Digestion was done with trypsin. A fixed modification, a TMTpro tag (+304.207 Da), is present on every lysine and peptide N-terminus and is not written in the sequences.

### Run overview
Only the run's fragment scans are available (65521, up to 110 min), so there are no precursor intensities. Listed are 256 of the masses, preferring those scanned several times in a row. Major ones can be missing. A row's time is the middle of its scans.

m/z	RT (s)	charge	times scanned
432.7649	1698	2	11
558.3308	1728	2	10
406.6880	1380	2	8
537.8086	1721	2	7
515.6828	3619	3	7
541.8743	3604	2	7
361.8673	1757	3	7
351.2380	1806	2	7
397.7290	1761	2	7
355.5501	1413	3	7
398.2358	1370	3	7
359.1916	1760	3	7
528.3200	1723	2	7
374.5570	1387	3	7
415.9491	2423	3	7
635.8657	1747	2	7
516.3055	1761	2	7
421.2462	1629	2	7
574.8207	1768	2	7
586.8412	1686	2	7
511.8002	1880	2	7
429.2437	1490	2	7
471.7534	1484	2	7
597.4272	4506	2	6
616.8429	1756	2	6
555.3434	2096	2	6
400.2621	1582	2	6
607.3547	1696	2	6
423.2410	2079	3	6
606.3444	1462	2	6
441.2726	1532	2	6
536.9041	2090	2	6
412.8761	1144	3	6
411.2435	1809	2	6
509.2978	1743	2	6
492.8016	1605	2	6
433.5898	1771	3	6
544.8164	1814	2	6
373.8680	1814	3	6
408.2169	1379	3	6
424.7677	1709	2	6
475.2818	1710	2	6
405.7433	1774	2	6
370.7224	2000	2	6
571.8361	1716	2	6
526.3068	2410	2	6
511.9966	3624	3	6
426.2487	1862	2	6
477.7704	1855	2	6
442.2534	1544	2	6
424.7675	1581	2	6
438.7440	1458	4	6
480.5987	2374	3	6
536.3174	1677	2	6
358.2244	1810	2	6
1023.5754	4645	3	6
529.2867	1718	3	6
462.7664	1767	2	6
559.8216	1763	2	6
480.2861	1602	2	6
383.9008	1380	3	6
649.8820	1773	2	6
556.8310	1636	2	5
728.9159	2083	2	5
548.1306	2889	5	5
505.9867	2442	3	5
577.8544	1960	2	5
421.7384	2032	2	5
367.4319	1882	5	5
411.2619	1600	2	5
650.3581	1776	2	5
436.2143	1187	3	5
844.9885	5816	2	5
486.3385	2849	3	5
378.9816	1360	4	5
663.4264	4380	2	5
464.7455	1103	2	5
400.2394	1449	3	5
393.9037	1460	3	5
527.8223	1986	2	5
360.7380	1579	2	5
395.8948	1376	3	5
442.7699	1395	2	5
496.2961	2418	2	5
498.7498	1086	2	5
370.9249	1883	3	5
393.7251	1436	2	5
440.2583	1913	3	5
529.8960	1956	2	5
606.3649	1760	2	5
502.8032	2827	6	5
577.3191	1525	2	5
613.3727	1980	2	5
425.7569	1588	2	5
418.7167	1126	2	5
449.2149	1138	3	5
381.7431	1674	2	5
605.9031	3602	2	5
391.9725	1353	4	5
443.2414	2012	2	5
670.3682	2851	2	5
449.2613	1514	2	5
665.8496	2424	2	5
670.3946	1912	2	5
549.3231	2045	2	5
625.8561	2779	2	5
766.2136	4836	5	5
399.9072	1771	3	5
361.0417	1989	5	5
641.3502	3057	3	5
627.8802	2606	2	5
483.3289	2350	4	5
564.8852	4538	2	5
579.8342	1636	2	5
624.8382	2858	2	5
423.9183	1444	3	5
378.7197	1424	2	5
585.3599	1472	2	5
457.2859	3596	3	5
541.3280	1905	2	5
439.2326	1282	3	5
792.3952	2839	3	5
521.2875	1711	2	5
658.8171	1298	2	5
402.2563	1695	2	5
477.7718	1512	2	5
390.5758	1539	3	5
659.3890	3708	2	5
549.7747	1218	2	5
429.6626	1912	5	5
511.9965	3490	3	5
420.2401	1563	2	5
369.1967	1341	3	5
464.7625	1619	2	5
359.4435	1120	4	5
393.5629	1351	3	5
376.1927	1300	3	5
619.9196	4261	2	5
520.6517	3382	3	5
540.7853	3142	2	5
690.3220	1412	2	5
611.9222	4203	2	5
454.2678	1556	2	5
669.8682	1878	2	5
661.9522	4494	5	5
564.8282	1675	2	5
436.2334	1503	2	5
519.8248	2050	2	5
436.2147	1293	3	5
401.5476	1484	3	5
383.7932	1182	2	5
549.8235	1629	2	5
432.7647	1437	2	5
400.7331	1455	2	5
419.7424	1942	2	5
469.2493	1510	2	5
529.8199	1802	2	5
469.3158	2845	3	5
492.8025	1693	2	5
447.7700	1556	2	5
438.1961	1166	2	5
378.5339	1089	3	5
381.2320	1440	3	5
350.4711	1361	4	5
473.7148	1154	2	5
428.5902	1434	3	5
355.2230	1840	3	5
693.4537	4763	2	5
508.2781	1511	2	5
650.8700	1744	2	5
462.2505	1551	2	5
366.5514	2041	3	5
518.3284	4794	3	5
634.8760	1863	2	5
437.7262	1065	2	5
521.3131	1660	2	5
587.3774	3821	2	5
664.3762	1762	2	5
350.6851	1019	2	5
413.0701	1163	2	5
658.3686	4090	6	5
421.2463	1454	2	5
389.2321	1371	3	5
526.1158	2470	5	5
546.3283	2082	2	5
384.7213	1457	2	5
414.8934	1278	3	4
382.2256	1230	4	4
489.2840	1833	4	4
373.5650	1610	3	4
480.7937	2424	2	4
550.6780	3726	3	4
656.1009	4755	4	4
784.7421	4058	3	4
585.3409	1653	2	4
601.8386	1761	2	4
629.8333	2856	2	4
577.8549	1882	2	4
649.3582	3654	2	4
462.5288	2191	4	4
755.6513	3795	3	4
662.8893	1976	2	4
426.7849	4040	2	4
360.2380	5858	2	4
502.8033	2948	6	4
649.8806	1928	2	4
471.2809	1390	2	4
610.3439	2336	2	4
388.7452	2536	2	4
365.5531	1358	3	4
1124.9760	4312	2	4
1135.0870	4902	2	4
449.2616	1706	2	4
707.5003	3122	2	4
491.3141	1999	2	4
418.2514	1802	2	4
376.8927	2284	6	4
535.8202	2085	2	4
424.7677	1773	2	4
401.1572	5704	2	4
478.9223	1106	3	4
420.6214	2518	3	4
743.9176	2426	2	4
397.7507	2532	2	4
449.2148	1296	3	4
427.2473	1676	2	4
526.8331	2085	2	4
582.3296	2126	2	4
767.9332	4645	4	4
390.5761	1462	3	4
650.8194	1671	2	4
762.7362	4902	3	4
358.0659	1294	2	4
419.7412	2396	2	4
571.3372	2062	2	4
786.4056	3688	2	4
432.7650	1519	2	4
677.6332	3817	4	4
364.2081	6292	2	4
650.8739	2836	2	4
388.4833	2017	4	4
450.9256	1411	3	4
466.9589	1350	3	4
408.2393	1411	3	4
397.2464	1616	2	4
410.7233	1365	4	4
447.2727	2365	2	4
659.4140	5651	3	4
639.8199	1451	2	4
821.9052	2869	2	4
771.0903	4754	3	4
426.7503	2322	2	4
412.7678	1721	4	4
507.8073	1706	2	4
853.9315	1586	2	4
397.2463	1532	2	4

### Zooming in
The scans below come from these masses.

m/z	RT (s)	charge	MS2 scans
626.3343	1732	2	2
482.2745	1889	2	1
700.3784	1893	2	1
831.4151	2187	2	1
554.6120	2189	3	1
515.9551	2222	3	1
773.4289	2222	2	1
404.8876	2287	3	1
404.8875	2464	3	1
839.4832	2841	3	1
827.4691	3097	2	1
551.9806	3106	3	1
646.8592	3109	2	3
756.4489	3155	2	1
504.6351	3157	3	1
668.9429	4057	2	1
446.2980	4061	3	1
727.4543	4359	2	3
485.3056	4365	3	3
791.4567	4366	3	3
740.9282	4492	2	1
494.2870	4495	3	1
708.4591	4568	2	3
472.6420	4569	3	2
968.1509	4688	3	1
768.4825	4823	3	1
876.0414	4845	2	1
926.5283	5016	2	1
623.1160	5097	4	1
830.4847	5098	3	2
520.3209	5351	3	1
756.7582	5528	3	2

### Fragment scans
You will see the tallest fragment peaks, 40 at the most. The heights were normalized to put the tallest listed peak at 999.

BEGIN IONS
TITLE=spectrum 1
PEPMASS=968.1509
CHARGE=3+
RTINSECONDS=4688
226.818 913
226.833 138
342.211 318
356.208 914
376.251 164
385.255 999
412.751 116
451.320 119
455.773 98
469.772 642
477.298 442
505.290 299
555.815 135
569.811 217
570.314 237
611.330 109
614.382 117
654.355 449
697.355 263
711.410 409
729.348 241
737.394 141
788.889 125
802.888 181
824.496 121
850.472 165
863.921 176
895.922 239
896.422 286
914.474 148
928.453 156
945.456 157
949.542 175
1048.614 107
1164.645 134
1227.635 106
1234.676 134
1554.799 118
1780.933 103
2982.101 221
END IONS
First choice: ATPHINAEM[Oxidation]GDFADVVLM[Oxidation]PGDPLR
Certainty: 0.99
Could also be: none close
Marked peaks: b4++ at 356.208, b1 at 376.251, y3 at 385.255, b5++ at 412.751, b6++ at 469.772, b2 at 477.298, b7++ at 505.290, b8++ at 569.811, b8++ isotope at 570.314, y6 at 654.355, b4 at 711.410, b11++ at 729.348, y7-CH4SO at 737.394, b12++ at 802.888, b5 at 824.496, y8-CH4SO at 850.472, b14++ at 895.922, b14++ isotope at 896.422, y8 at 914.474, b15++ at 945.456, y9-CH4SO at 949.542, y10-CH4SO at 1048.614, y11 at 1227.635, y12-CH4SO at 1234.676

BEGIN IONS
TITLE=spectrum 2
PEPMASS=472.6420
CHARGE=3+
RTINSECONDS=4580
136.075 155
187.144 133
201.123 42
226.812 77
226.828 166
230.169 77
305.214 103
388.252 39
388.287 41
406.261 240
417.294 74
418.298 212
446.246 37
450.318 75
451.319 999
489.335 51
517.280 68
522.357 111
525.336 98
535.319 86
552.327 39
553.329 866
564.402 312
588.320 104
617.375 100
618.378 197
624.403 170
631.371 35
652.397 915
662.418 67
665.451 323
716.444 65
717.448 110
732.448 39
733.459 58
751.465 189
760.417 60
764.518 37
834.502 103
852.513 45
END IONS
First choice: TFVVTLK
Certainty: 0.99
Could also be: none close
Marked peaks: int(VT) at 201.123, cleaved tag at 305.214, b1 at 406.261, y1 at 451.319, a2 at 525.336, b2-H2O at 535.319, b2 at 553.329, y2 at 564.402, a3 at 624.403, b3 at 652.397, y3 at 665.451, b4-H2O at 733.459, b4 at 751.465, y4 at 764.518, b5-H2O at 834.502, b5 at 852.513

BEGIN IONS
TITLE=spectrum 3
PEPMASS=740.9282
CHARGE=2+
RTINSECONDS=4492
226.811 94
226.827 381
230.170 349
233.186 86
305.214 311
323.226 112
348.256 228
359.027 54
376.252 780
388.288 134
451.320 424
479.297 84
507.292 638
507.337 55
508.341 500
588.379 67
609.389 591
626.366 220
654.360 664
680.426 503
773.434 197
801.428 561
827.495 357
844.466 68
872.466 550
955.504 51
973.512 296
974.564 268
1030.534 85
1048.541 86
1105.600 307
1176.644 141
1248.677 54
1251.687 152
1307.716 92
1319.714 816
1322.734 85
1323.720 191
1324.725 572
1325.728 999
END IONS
First choice: AMFFATGK
Certainty: 0.99
Could also be: none close
Marked peaks: cleaved tag at 305.214, a1 at 348.256, b1 at 376.252, y1 at 451.320, a2 at 479.297, b2 at 507.292, y2 at 508.341, y3 at 609.389, a3 at 626.366, b3 at 654.360, y4 at 680.426, a4 at 773.434, b4 at 801.428, y5 at 827.495, a5 at 844.466, b5 at 872.466, b6-H2O at 955.504, b6 at 973.512, y6 at 974.564, b7 at 1030.534, y7 at 1105.600

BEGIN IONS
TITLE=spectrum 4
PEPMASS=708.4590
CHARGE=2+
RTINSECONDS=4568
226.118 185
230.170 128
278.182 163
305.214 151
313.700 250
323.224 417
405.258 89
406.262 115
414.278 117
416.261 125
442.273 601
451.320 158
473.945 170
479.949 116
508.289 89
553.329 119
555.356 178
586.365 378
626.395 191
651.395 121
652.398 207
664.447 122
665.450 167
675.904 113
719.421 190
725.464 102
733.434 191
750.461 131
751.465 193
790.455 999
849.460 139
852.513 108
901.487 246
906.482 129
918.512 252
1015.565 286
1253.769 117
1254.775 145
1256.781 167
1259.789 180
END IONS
Same neutral mass as scan 2, at another charge and at about the same time. Shared peaks include scan 2's b1, b2, b3, b4, b5, y1 and y3.
First choice: TFVVTLK
Certainty: 0.90
Could also be: none close
Marked peaks: cleaved tag at 305.214, b1 at 406.262, y1 at 451.320, b2 at 553.329, b3 at 652.398, y3 at 665.450, b4 at 751.465, b5 at 852.513

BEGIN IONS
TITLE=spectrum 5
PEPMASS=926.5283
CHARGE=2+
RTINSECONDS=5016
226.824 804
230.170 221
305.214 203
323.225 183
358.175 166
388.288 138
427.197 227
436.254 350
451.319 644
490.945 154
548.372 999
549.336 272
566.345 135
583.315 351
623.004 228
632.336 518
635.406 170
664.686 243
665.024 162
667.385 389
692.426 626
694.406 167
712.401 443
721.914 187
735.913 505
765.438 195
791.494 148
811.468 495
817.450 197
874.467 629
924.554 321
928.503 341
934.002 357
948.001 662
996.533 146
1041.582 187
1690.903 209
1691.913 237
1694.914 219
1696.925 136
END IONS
First choice: MLYVIYAQDK
Certainty: 0.99
Could also be: none close
Marked peaks: cleaved tag at 305.214, b1 at 436.254, y1 at 451.319, b2 at 549.336, y2 at 566.345, y3 at 694.406, b3 at 712.401, y4 at 765.438, b4 at 811.468, b5 at 924.554, y5 at 928.503, y6 at 1041.582

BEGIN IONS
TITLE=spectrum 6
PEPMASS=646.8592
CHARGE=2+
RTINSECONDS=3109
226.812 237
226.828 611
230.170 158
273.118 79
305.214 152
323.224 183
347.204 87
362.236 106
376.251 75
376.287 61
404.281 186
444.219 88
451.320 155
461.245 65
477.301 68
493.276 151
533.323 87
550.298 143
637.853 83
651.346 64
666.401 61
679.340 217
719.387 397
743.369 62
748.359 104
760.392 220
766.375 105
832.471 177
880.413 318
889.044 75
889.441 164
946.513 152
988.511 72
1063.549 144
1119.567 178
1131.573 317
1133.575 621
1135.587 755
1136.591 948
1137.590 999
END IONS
First choice: VEDALNATR
Certainty: 0.99
Could also be: none close
Marked peaks: cleaved tag at 305.214, y3 at 347.204, a1 at 376.287, b1 at 404.281, y4-NH3 at 444.219, y4 at 461.245, b2 at 533.323, parent-H2O++ at 637.853, b4 at 719.387, y7-NH3 at 743.369, y7 at 760.392, b5 at 832.471, y8 at 889.441, b6 at 946.513

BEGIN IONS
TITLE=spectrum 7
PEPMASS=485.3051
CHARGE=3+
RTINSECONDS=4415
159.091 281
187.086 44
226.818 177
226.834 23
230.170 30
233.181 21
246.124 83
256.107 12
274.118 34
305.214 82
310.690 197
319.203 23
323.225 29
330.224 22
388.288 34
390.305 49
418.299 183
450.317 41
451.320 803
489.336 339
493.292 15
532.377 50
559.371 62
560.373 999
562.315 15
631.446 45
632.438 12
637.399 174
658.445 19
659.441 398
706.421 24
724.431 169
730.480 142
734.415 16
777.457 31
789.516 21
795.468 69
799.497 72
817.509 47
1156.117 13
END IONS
First choice: IAAVASWK
Certainty: 0.99
Could also be: none close
Marked peaks: immonium W at 159.091, int(SW-CO) at 246.124, int(SW-H2O) at 256.107, int(SW) at 274.118, cleaved tag at 305.214, y2-NH3++ at 310.690, y2++ at 319.203, a1 at 390.305, b1 at 418.299, y1 at 451.320, b2 at 489.336, a3 at 532.377, b3 at 560.373, a4 at 631.446, y2 at 637.399, b4 at 659.441, y3-H2O at 706.421, y3 at 724.431, b5 at 730.480, y4-H2O at 777.457, a6 at 789.516, y4 at 795.468, b6-H2O at 799.497, b6 at 817.509

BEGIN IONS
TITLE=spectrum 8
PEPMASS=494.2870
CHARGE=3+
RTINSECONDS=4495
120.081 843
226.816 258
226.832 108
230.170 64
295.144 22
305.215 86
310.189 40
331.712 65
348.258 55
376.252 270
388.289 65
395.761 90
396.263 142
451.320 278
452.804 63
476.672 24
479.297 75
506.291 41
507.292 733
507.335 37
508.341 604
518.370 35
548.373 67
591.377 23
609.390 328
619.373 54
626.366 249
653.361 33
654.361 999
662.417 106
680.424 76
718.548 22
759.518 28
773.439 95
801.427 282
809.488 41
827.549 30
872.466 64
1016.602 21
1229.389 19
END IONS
Same neutral mass as scan 3, in a different charge state and at about the same time. Shared peaks include scan 3's b2, b3, b4, b5, y1, y2, y3 and y4.
First choice: AMFFATGK
Certainty: 0.99
Could also be: none close
Marked peaks: immonium F at 120.081, int(FF) at 295.144, cleaved tag at 305.215, y4-H2O++ at 331.712, a1 at 348.258, b1 at 376.252, y1 at 451.320, a2 at 479.297, b2 at 507.292, y2 at 508.341, y3-H2O at 591.377, y3 at 609.390, a3 at 626.366, b3 at 654.361, y4-H2O at 662.417, y4 at 680.424, a4 at 773.439, b4 at 801.427, y5-H2O at 809.488, b5 at 872.466

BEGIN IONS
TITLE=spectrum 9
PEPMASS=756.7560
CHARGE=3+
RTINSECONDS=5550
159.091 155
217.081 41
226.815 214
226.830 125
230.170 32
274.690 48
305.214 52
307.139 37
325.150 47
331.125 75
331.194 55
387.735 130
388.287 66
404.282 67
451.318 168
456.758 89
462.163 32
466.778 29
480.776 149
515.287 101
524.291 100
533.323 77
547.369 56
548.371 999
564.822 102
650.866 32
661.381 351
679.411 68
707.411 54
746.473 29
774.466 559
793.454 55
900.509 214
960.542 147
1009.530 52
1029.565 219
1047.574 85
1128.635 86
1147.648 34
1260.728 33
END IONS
First choice: VEQLWSVLSENMPK
Certainty: 0.99
Could also be: none close
Marked peaks: immonium W at 159.091, int(SE) at 217.081, y2++ at 274.690, cleaved tag at 305.214, int(SEN) at 331.125, b1 at 404.282, y1 at 451.318, int(SENM) at 462.163, b2 at 533.323, y2 at 548.371, b3 at 661.381, y3 at 679.411, a4 at 746.473, b4 at 774.466, y4 at 793.454, b5 at 960.542, y6 at 1009.530, b6-H2O at 1029.565, b6 at 1047.574, b7-H2O at 1128.635

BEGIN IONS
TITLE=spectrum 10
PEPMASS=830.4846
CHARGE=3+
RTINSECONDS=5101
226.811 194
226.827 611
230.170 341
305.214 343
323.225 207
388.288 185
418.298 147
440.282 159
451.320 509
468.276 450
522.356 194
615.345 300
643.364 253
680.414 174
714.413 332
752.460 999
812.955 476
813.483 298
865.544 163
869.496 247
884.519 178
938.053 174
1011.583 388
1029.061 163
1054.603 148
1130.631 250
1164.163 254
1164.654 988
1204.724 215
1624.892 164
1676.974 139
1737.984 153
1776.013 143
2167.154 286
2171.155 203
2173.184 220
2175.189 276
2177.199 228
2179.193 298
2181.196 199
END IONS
First choice: YFVVATGSRPIEIPGFK
Certainty: 0.99
Could also be: none close
Marked peaks: cleaved tag at 305.214, a1 at 440.282, y1 at 451.320, b1 at 468.276, b2 at 615.345, b9++ at 643.364, b3 at 714.413, y4 at 752.460, b12++ at 812.955, b4 at 813.483, y5 at 865.544, b13++ at 869.496, b5 at 884.519, y15++ at 938.053, y16++ at 1011.583, y8 at 1204.724, b12 at 1624.892, y13 at 1676.974, b13 at 1737.984

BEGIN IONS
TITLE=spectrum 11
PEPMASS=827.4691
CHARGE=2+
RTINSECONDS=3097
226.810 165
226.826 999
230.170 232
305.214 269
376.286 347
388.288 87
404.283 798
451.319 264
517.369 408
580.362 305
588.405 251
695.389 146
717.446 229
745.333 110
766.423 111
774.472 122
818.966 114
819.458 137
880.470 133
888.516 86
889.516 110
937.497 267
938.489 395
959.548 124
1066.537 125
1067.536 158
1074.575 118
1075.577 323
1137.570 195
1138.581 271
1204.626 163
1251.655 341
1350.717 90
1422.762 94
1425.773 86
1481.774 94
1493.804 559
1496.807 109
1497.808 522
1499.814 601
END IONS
First choice: VLAEGNADEK
Certainty: 0.99
Could also be: none close
Marked peaks: cleaved tag at 305.214, a1 at 376.286, b1 at 404.283, y1 at 451.319, b2 at 517.369, y2 at 580.362, b3 at 588.405, y3 at 695.389, b4 at 717.446, y4 at 766.423, b5 at 774.472, y5 at 880.470, b6 at 888.516, y6 at 937.497, b7 at 959.548, y7 at 1066.537, y7 isotope at 1067.536, b8 at 1074.575, y8 at 1137.570, y8 isotope at 1138.581

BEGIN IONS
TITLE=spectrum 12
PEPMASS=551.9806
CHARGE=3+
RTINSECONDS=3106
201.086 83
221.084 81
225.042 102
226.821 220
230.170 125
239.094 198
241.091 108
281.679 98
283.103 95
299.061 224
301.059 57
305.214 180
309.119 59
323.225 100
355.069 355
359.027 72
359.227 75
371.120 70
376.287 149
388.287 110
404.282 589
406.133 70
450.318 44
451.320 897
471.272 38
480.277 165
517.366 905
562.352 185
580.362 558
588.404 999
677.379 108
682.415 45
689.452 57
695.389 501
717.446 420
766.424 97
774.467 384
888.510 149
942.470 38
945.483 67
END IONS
Same neutral mass as scan 11, in a different charge state and at about the same time. Recurring here: that scan's b3, b4, b5, b6, y1, y2, y3 and y4.
First choice: VLAEGNADEK
Certainty: 0.99
Could also be: none close
Marked peaks: int(AE) at 201.086, y2-H2O++ at 281.679, cleaved tag at 305.214, a1 at 376.287, b1 at 404.282, y1 at 451.320, b2 at 517.366, y2-H2O at 562.352, y2 at 580.362, b3 at 588.404, y3-H2O at 677.379, a4 at 689.452, y3 at 695.389, b4 at 717.446, y4 at 766.424, b5 at 774.467, b6 at 888.510

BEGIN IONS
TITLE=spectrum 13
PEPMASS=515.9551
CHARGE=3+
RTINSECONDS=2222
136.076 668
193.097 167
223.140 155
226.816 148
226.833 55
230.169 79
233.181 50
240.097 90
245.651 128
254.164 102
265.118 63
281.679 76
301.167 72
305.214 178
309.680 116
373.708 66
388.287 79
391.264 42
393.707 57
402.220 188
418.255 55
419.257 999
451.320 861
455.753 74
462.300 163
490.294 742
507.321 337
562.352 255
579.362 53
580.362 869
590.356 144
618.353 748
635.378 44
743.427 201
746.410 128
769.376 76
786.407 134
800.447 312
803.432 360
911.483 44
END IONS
First choice: NAQQGYEK
Certainty: 0.99
Could also be: none close
Marked peaks: immonium Y at 136.076, y2-H2O++ at 281.679, cleaved tag at 305.214, a1 at 391.264, b1 at 419.257, y1 at 451.320, y5-H2O++ at 455.753, a2 at 462.300, b2 at 490.294, y2-H2O at 562.352, y2 at 580.362, a3 at 590.356, b3 at 618.353, y3 at 743.427, b4 at 746.410, b5-NH3 at 786.407, y4 at 800.447, b5 at 803.432, y5-NH3 at 911.483

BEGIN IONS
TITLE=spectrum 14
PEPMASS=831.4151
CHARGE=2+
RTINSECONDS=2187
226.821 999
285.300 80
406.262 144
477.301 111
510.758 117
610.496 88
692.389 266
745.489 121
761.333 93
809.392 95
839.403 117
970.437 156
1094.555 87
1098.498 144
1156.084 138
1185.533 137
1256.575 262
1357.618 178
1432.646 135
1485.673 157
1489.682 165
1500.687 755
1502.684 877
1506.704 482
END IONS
First choice: TASQMNTNATYR
Certainty: 0.90
Could also be: none close
Marked peaks: b1 at 406.262, b2 at 477.301, b4 at 692.389, y7 at 839.403, y8 at 970.437, y9 at 1098.498, y10 at 1185.533, y11 at 1256.575

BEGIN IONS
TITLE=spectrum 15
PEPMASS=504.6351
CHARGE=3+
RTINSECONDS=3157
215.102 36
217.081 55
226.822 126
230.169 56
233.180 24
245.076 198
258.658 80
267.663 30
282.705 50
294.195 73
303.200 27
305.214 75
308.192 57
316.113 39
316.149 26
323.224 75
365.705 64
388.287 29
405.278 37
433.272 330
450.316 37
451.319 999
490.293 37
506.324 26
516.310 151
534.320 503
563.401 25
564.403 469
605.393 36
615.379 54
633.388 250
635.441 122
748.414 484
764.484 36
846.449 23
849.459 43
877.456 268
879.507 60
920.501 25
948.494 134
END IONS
First choice: QTVDEALK
Certainty: 0.99
Could also be: none close
Marked peaks: int(VD) at 215.102, int(DE-CO) at 217.081, int(DE) at 245.076, y2++ at 282.705, cleaved tag at 305.214, int(DEA) at 316.113, int(TVD) at 316.149, a1 at 405.278, b1 at 433.272, y1 at 451.319, a2 at 506.324, b2-H2O at 516.310, b2 at 534.320, y2 at 564.403, a3 at 605.393, b3-H2O at 615.379, b3 at 633.388, y3 at 635.441, b4 at 748.414, y4 at 764.484, a5 at 849.459, b5 at 877.456, y5 at 879.507, a6 at 920.501, b6 at 948.494

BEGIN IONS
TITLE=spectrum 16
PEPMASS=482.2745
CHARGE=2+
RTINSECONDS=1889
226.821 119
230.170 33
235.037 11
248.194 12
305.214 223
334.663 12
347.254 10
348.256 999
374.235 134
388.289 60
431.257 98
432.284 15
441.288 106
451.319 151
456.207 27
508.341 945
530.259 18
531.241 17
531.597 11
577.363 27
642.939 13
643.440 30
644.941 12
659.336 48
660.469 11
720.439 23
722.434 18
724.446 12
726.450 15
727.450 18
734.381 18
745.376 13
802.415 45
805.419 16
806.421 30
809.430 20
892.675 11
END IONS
First choice: no peptide assigned

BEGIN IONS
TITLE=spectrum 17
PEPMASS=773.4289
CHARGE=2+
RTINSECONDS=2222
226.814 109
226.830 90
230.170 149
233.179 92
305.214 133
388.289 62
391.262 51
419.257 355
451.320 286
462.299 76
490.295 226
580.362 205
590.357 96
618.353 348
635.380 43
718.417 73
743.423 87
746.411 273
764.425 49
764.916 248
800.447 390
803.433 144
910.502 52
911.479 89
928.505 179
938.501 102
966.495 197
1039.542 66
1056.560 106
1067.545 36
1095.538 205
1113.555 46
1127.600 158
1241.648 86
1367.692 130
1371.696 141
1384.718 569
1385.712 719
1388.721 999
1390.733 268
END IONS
Same neutral mass as scan 13, at another charge and at about the same time. The peaks in common include that scan's b2, b3, b4, b5, y1, y2, y3 and y4.
First choice: NAQQGYEK
Certainty: 0.99
Could also be: none close
Marked peaks: cleaved tag at 305.214, a1 at 391.262, b1 at 419.257, y1 at 451.320, a2 at 462.299, b2 at 490.295, y2 at 580.362, a3 at 590.357, b3 at 618.353, a4 at 718.417, y3 at 743.423, b4 at 746.411, parent-H2O++ at 764.425, parent-NH3++ at 764.916, y4 at 800.447, b5 at 803.433, y5-H2O at 910.502, y5-NH3 at 911.479, y5 at 928.505, a6 at 938.501, b6 at 966.495, y6-NH3 at 1039.542, y6 at 1056.560, a7 at 1067.545, b7 at 1095.538, y7 at 1127.600

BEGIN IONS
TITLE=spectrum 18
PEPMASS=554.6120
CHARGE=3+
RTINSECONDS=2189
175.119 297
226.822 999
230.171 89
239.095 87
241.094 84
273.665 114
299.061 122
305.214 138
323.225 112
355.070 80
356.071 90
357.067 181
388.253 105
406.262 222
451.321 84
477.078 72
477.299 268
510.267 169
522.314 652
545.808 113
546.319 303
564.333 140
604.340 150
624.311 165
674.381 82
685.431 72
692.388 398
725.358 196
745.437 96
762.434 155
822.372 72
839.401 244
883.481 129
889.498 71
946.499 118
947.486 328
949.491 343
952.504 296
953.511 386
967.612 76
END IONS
Same neutral mass as scan 14, at another charge and at about the same time. The peaks in common include scan 14's b1, b2, b4 and y7.
First choice: TASQMNTNATYR
Certainty: 0.99
Could also be: none close
Marked peaks: y1 at 175.119, cleaved tag at 305.214, b1 at 406.262, b2 at 477.299, y4 at 510.267, b3-H2O at 546.319, b3 at 564.333, y5 at 624.311, b4-H2O at 674.381, b4 at 692.388, y6 at 725.358, y7-NH3 at 822.372, y7 at 839.401

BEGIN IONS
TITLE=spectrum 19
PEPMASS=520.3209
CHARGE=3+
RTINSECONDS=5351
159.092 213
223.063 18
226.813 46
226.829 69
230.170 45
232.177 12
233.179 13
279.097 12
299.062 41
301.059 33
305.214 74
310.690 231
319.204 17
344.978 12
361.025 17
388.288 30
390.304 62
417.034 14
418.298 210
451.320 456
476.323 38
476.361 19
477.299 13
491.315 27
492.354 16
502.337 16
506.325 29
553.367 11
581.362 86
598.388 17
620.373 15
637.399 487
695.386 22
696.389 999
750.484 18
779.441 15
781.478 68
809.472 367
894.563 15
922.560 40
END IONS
First choice: LYDLIWK
Certainty: 0.98
Could also be: none close
Marked peaks: immonium W at 159.092, int(YD) at 279.097, cleaved tag at 305.214, y2-NH3++ at 310.690, y2++ at 319.204, a1 at 390.304, b1 at 418.298, y1 at 451.320, a2 at 553.367, b2 at 581.362, y2-NH3 at 620.373, y2 at 637.399, b3 at 696.389, y3 at 750.484, a4 at 781.478, b4 at 809.472, a5 at 894.563, b5 at 922.560

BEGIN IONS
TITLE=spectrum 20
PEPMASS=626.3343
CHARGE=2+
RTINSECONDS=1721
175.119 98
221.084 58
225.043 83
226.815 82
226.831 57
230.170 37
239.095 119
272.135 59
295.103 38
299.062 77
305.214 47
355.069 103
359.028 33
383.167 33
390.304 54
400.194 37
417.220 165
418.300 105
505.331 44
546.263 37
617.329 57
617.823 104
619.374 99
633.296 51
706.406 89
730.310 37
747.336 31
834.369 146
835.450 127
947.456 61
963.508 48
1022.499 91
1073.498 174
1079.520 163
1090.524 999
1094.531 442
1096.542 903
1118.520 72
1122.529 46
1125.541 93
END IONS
First choice: LSNSEQNR
Certainty: 0.99
Could also be: none close
Marked peaks: y1 at 175.119, y2-NH3 at 272.135, cleaved tag at 305.214, a1 at 390.304, y3-NH3 at 400.194, y3 at 417.220, b1 at 418.300, b2 at 505.331, y4 at 546.263, parent-H2O++ at 617.329, parent-NH3++ at 617.823, b3 at 619.374, y5 at 633.296, b4 at 706.406, y6-NH3 at 730.310, y6 at 747.336, y7 at 834.369, b5 at 835.450, b6 at 963.508

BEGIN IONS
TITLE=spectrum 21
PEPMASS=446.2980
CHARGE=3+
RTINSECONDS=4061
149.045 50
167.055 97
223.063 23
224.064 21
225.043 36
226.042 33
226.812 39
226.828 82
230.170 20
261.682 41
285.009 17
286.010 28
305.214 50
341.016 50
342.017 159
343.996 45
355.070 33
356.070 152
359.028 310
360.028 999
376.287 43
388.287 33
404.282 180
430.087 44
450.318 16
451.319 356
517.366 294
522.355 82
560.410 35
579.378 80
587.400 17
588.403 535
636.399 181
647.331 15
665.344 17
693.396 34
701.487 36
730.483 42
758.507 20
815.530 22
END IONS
First choice: VLALGGAK
Certainty: 0.99
Could also be: none close
Marked peaks: y2++ at 261.682, cleaved tag at 305.214, a1 at 376.287, b1 at 404.282, y1 at 451.319, b2 at 517.366, y2 at 522.355, a3 at 560.410, y3 at 579.378, b3 at 588.403, y4 at 636.399, b4 at 701.487, b5 at 758.507, b6 at 815.530

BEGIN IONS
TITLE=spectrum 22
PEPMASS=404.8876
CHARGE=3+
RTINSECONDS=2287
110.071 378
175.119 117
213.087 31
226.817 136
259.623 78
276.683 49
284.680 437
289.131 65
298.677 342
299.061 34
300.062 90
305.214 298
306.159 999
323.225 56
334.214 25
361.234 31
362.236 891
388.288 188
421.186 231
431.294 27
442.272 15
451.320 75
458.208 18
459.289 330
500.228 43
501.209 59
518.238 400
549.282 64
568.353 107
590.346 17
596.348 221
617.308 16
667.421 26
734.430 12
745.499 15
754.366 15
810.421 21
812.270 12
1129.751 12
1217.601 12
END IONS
First choice: GPHVPN[Deamidated]MR
Certainty: 0.99
Could also be: none close
Marked peaks: immonium H at 110.071, y1 at 175.119, int(PN[Deamidated]) at 213.087, y4++ at 259.623, y2-NH3 at 289.131, b3++ at 298.677, cleaved tag at 305.214, y2 at 306.159, b1 at 362.236, y3 at 421.186, a2 at 431.294, b2 at 459.289, y4-H2O at 500.228, y4-NH3 at 501.209, y4 at 518.238, a3 at 568.353, b3 at 596.348, y5 at 617.308, y6 at 754.366

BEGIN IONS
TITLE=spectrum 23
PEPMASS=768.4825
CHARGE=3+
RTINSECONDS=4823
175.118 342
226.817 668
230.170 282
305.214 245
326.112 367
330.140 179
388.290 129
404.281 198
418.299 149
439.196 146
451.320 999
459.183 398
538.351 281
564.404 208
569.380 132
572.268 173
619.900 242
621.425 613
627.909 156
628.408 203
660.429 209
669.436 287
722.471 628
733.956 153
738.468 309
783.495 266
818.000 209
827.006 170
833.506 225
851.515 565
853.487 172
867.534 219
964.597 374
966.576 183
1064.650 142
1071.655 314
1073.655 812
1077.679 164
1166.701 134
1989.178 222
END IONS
First choice: VSTKLTVLDSLSK
Certainty: 0.99
Could also be: none close
Marked peaks: cleaved tag at 305.214, b1 at 404.281, y1 at 451.320, y2 at 538.351, b5++ at 569.380, b6++ at 619.900, b7-H2O++ at 660.429, b7++ at 669.436, y4 at 738.468, b9++ at 783.495, b10-H2O++ at 818.000, b10++ at 827.006, y5 at 853.487, y6 at 966.576, y8 at 1166.701

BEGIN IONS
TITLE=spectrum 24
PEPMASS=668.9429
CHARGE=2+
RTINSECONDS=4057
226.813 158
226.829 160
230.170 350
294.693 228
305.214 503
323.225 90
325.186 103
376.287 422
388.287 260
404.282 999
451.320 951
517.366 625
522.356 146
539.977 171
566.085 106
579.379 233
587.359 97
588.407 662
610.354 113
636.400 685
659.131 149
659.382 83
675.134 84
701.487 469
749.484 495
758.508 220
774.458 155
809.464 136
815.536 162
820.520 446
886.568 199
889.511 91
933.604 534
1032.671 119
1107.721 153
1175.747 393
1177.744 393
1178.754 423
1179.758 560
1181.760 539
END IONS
Same neutral mass as scan 21, in a different charge state and at about the same time. Shared peaks include that scan's b3, b4, b5, b6, y1, y2, y3 and y4.
First choice: VLALGGAK
Certainty: 0.99
Could also be: none close
Marked peaks: cleaved tag at 305.214, a1 at 376.287, b1 at 404.282, y1 at 451.320, b2 at 517.366, y2 at 522.356, y3 at 579.379, b3 at 588.407, y4 at 636.400, b4 at 701.487, y5 at 749.484, b5 at 758.508, b6 at 815.536, y6 at 820.520, b7 at 886.568, y7 at 933.604

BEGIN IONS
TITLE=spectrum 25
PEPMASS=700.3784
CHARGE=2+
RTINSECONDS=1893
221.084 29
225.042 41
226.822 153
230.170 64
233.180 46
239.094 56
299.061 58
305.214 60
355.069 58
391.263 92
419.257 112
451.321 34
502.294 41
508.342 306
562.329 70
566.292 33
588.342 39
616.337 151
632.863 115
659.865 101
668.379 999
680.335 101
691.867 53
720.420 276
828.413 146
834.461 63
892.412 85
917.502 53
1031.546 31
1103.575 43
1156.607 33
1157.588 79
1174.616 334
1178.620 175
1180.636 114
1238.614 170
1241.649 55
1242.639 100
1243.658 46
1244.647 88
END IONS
First choice: NM[Oxidation]NPDGK
Certainty: 0.99
Could also be: none close
Marked peaks: cleaved tag at 305.214, a1 at 391.263, b1 at 419.257, y1 at 451.321, b2-CH4SO at 502.294, y2 at 508.342, b2 at 566.292, b3-CH4SO at 616.337, parent-CH4SO++ at 668.379, b3 at 680.335, parent-NH3++ at 691.867, y4 at 720.420, b5-CH4SO at 828.413, y5 at 834.461, b5 at 892.412, y6-CH4SO at 917.502

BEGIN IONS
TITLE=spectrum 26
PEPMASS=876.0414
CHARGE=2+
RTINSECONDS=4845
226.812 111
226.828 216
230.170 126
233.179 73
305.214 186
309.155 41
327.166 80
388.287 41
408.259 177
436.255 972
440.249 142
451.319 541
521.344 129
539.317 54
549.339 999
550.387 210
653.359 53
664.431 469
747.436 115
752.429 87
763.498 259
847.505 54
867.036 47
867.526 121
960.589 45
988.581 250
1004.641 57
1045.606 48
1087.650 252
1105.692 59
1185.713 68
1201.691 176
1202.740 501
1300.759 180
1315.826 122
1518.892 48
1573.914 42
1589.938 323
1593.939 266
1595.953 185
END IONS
First choice: MLPTQLVNVK
Certainty: 0.99
Could also be: none close
Marked peaks: cleaved tag at 305.214, int(PTQ-H2O) at 309.155, int(PTQ) at 327.166, a1 at 408.259, b1 at 436.255, int(LPTQ) at 440.249, y1 at 451.319, a2 at 521.344, int(PTQLV) at 539.317, b2 at 549.339, y2 at 550.387, int(PTQLVN) at 653.359, y3 at 664.431, b4 at 747.436, y4 at 763.498, parent-H2O++ at 867.036, parent-NH3++ at 867.526, a6 at 960.589, b6 at 988.581, y6 at 1004.641, b7 at 1087.650, y7 at 1105.692, y8-NH3 at 1185.713, b8 at 1201.691, y8 at 1202.740, b9 at 1300.759, y9 at 1315.826

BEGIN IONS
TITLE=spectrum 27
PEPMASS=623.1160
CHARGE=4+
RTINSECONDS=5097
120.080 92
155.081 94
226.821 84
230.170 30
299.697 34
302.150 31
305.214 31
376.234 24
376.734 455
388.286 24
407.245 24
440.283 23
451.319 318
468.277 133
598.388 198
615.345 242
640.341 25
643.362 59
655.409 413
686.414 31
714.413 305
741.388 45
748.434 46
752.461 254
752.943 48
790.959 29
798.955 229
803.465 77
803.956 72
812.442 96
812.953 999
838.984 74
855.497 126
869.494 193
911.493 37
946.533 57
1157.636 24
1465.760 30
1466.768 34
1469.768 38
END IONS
The same neutral mass as scan 10, at another charge and at about the same time. Recurring here: that scan's b1, b2, b3, b9++, b12++, b13++, y1 and y4.
First choice: YFVVATGSRPIEIPGFK
Certainty: 0.99
Could also be: none close
Marked peaks: immonium F at 120.080, int(PG) at 155.081, y2++ at 299.697, int(PGF) at 302.150, cleaved tag at 305.214, y4++ at 376.734, a1 at 440.283, y1 at 451.319, b1 at 468.277, y2 at 598.388, b2 at 615.345, b9++ at 643.362, y3 at 655.409, a3 at 686.414, b3 at 714.413, b11++ at 748.434, y4 at 752.461, y11++ at 752.943, y12++ at 803.465, b12++ at 812.953, y13++ at 838.984, b13++ at 869.494, b15++ at 946.533

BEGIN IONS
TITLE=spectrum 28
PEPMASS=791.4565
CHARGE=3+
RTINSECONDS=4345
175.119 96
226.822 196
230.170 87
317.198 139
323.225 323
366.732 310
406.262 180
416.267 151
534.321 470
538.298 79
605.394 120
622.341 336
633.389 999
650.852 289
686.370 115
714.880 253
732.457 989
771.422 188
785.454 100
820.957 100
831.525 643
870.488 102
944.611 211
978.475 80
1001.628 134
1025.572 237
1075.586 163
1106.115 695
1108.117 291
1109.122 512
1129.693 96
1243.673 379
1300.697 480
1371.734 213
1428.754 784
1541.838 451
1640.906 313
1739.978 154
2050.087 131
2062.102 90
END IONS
First choice: not identified

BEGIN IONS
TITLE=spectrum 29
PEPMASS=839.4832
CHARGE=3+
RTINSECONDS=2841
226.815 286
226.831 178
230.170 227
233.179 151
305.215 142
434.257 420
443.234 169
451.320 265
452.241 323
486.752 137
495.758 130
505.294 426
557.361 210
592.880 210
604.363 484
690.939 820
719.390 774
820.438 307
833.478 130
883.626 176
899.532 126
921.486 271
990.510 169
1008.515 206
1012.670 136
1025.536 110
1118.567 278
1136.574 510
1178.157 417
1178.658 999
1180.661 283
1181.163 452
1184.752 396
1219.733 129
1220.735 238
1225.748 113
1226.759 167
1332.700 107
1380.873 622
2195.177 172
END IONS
First choice: EAVDTTSQPVATEKK
Certainty: 0.99
Could also be: none close
Marked peaks: cleaved tag at 305.215, b1 at 434.257, y1 at 451.320, b2 at 505.294, y4++ at 557.361, y5++ at 592.880, b3 at 604.363, y7++ at 690.939, b4 at 719.390, b5 at 820.438, parent-H2O+++ at 833.478, y2 at 883.626, y11++ at 899.532, b6 at 921.486, b7-H2O at 990.510, b7 at 1008.515, y3 at 1012.670, b8-H2O at 1118.567, b8 at 1136.574, y5 at 1184.752, b10 at 1332.700, y7 at 1380.873

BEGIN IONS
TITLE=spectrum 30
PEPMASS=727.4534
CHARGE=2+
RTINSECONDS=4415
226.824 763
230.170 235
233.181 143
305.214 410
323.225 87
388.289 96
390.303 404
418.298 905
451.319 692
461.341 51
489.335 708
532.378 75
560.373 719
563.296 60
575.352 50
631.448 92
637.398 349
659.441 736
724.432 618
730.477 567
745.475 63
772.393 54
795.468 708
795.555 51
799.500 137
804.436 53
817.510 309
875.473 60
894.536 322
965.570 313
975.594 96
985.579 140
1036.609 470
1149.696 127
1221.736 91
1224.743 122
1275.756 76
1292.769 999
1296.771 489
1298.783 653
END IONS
Same neutral mass as scan 7, at another charge and at about the same time. Recurring here: scan 7's b3, b4, b5, b6, y1, y2, y3 and y4.
First choice: IAAVASWK
Certainty: 0.99
Could also be: none close
Marked peaks: cleaved tag at 305.214, a1 at 390.303, b1 at 418.298, y1 at 451.319, a2 at 461.341, b2 at 489.335, a3 at 532.378, b3 at 560.373, a4 at 631.448, y2 at 637.398, b4 at 659.441, y3 at 724.432, b5 at 730.477, y4 at 795.468, b6-H2O at 799.500, b6 at 817.510, y5 at 894.536, y6 at 965.570, b7-H2O at 985.579, y7 at 1036.609

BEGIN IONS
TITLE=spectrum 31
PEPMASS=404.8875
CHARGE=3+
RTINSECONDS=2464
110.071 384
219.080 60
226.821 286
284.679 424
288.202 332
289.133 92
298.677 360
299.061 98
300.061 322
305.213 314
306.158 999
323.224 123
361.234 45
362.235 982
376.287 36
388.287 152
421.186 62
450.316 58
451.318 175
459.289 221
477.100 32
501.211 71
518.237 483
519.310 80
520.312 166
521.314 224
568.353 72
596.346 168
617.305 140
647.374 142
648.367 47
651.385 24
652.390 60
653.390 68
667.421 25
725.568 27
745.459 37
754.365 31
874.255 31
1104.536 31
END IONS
The same precursor as scan 22, but 3 min later. The peaks in common include that scan's b2, b3, b3++, y2, y3, y4, y5 and y6.
First choice: GPHVPN[Deamidated]MR
Certainty: 0.99
Could also be: none close
Marked peaks: immonium H at 110.071, y2-NH3 at 289.133, b3++ at 298.677, cleaved tag at 305.213, y2 at 306.158, b1 at 362.235, y3 at 421.186, b2 at 459.289, y4-NH3 at 501.211, y4 at 518.237, a3 at 568.353, b3 at 596.346, y5 at 617.305, y6 at 754.365

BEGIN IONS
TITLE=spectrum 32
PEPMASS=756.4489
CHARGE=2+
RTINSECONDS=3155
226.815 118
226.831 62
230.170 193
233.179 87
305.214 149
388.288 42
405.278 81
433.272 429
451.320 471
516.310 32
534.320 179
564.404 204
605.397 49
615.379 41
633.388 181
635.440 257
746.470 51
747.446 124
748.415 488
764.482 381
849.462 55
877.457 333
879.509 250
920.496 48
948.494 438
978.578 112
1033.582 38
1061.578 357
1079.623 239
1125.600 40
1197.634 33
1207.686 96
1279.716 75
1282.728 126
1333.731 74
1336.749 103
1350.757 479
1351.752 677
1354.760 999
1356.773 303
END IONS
The same neutral mass as scan 15, at another charge and at about the same time. The peaks in common include scan 15's b4, b5, b6, y1, y2, y3, y4 and y5.
First choice: QTVDEALK
Certainty: 0.99
Could also be: none close
Marked peaks: cleaved tag at 305.214, a1 at 405.278, b1 at 433.272, y1 at 451.320, b2-H2O at 516.310, b2 at 534.320, y2 at 564.404, a3 at 605.397, b3-H2O at 615.379, b3 at 633.388, y3 at 635.440, y4-H2O at 746.470, parent-H2O++ at 747.446, b4 at 748.415, y4 at 764.482, a5 at 849.462, b5 at 877.457, y5 at 879.509, a6 at 920.496, b6 at 948.494, y6 at 978.578, a7 at 1033.582, b7 at 1061.578, y7 at 1079.623

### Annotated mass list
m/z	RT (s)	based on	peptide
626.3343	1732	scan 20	LSNSEQNR
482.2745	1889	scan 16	unassigned
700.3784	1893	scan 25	NM[Oxidation]NPDGK
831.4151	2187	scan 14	TASQMNTNATYR
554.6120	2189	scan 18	TASQMNTNATYR
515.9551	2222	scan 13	NAQQGYEK
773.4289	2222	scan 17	NAQQGYEK
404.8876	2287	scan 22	GPHVPN[Deamidated]MR
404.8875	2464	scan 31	GPHVPN[Deamidated]MR
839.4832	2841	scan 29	EAVDTTSQPVATEKK
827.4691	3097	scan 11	VLAEGNADEK
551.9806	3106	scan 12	VLAEGNADEK
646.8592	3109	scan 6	VEDALNATR
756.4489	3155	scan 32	QTVDEALK
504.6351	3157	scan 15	QTVDEALK
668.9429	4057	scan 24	VLALGGAK
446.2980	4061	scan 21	VLALGGAK
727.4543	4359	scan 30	IAAVASWK
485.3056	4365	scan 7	IAAVASWK
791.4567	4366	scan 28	unassigned
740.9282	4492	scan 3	AMFFATGK
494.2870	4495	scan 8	AMFFATGK
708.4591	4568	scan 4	TFVVTLK
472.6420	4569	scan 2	TFVVTLK
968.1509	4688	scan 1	ATPHINAEM[Oxidation]GDFADVVLM[Oxidation]PGDPLR
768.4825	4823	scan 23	VSTKLTVLDSLSK
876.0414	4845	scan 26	MLPTQLVNVK
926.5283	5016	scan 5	MLYVIYAQDK
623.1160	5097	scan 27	YFVVATGSRPIEIPGFK
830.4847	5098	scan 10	YFVVATGSRPIEIPGFK
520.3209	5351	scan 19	LYDLIWK
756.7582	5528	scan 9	VEQLWSVLSENMPK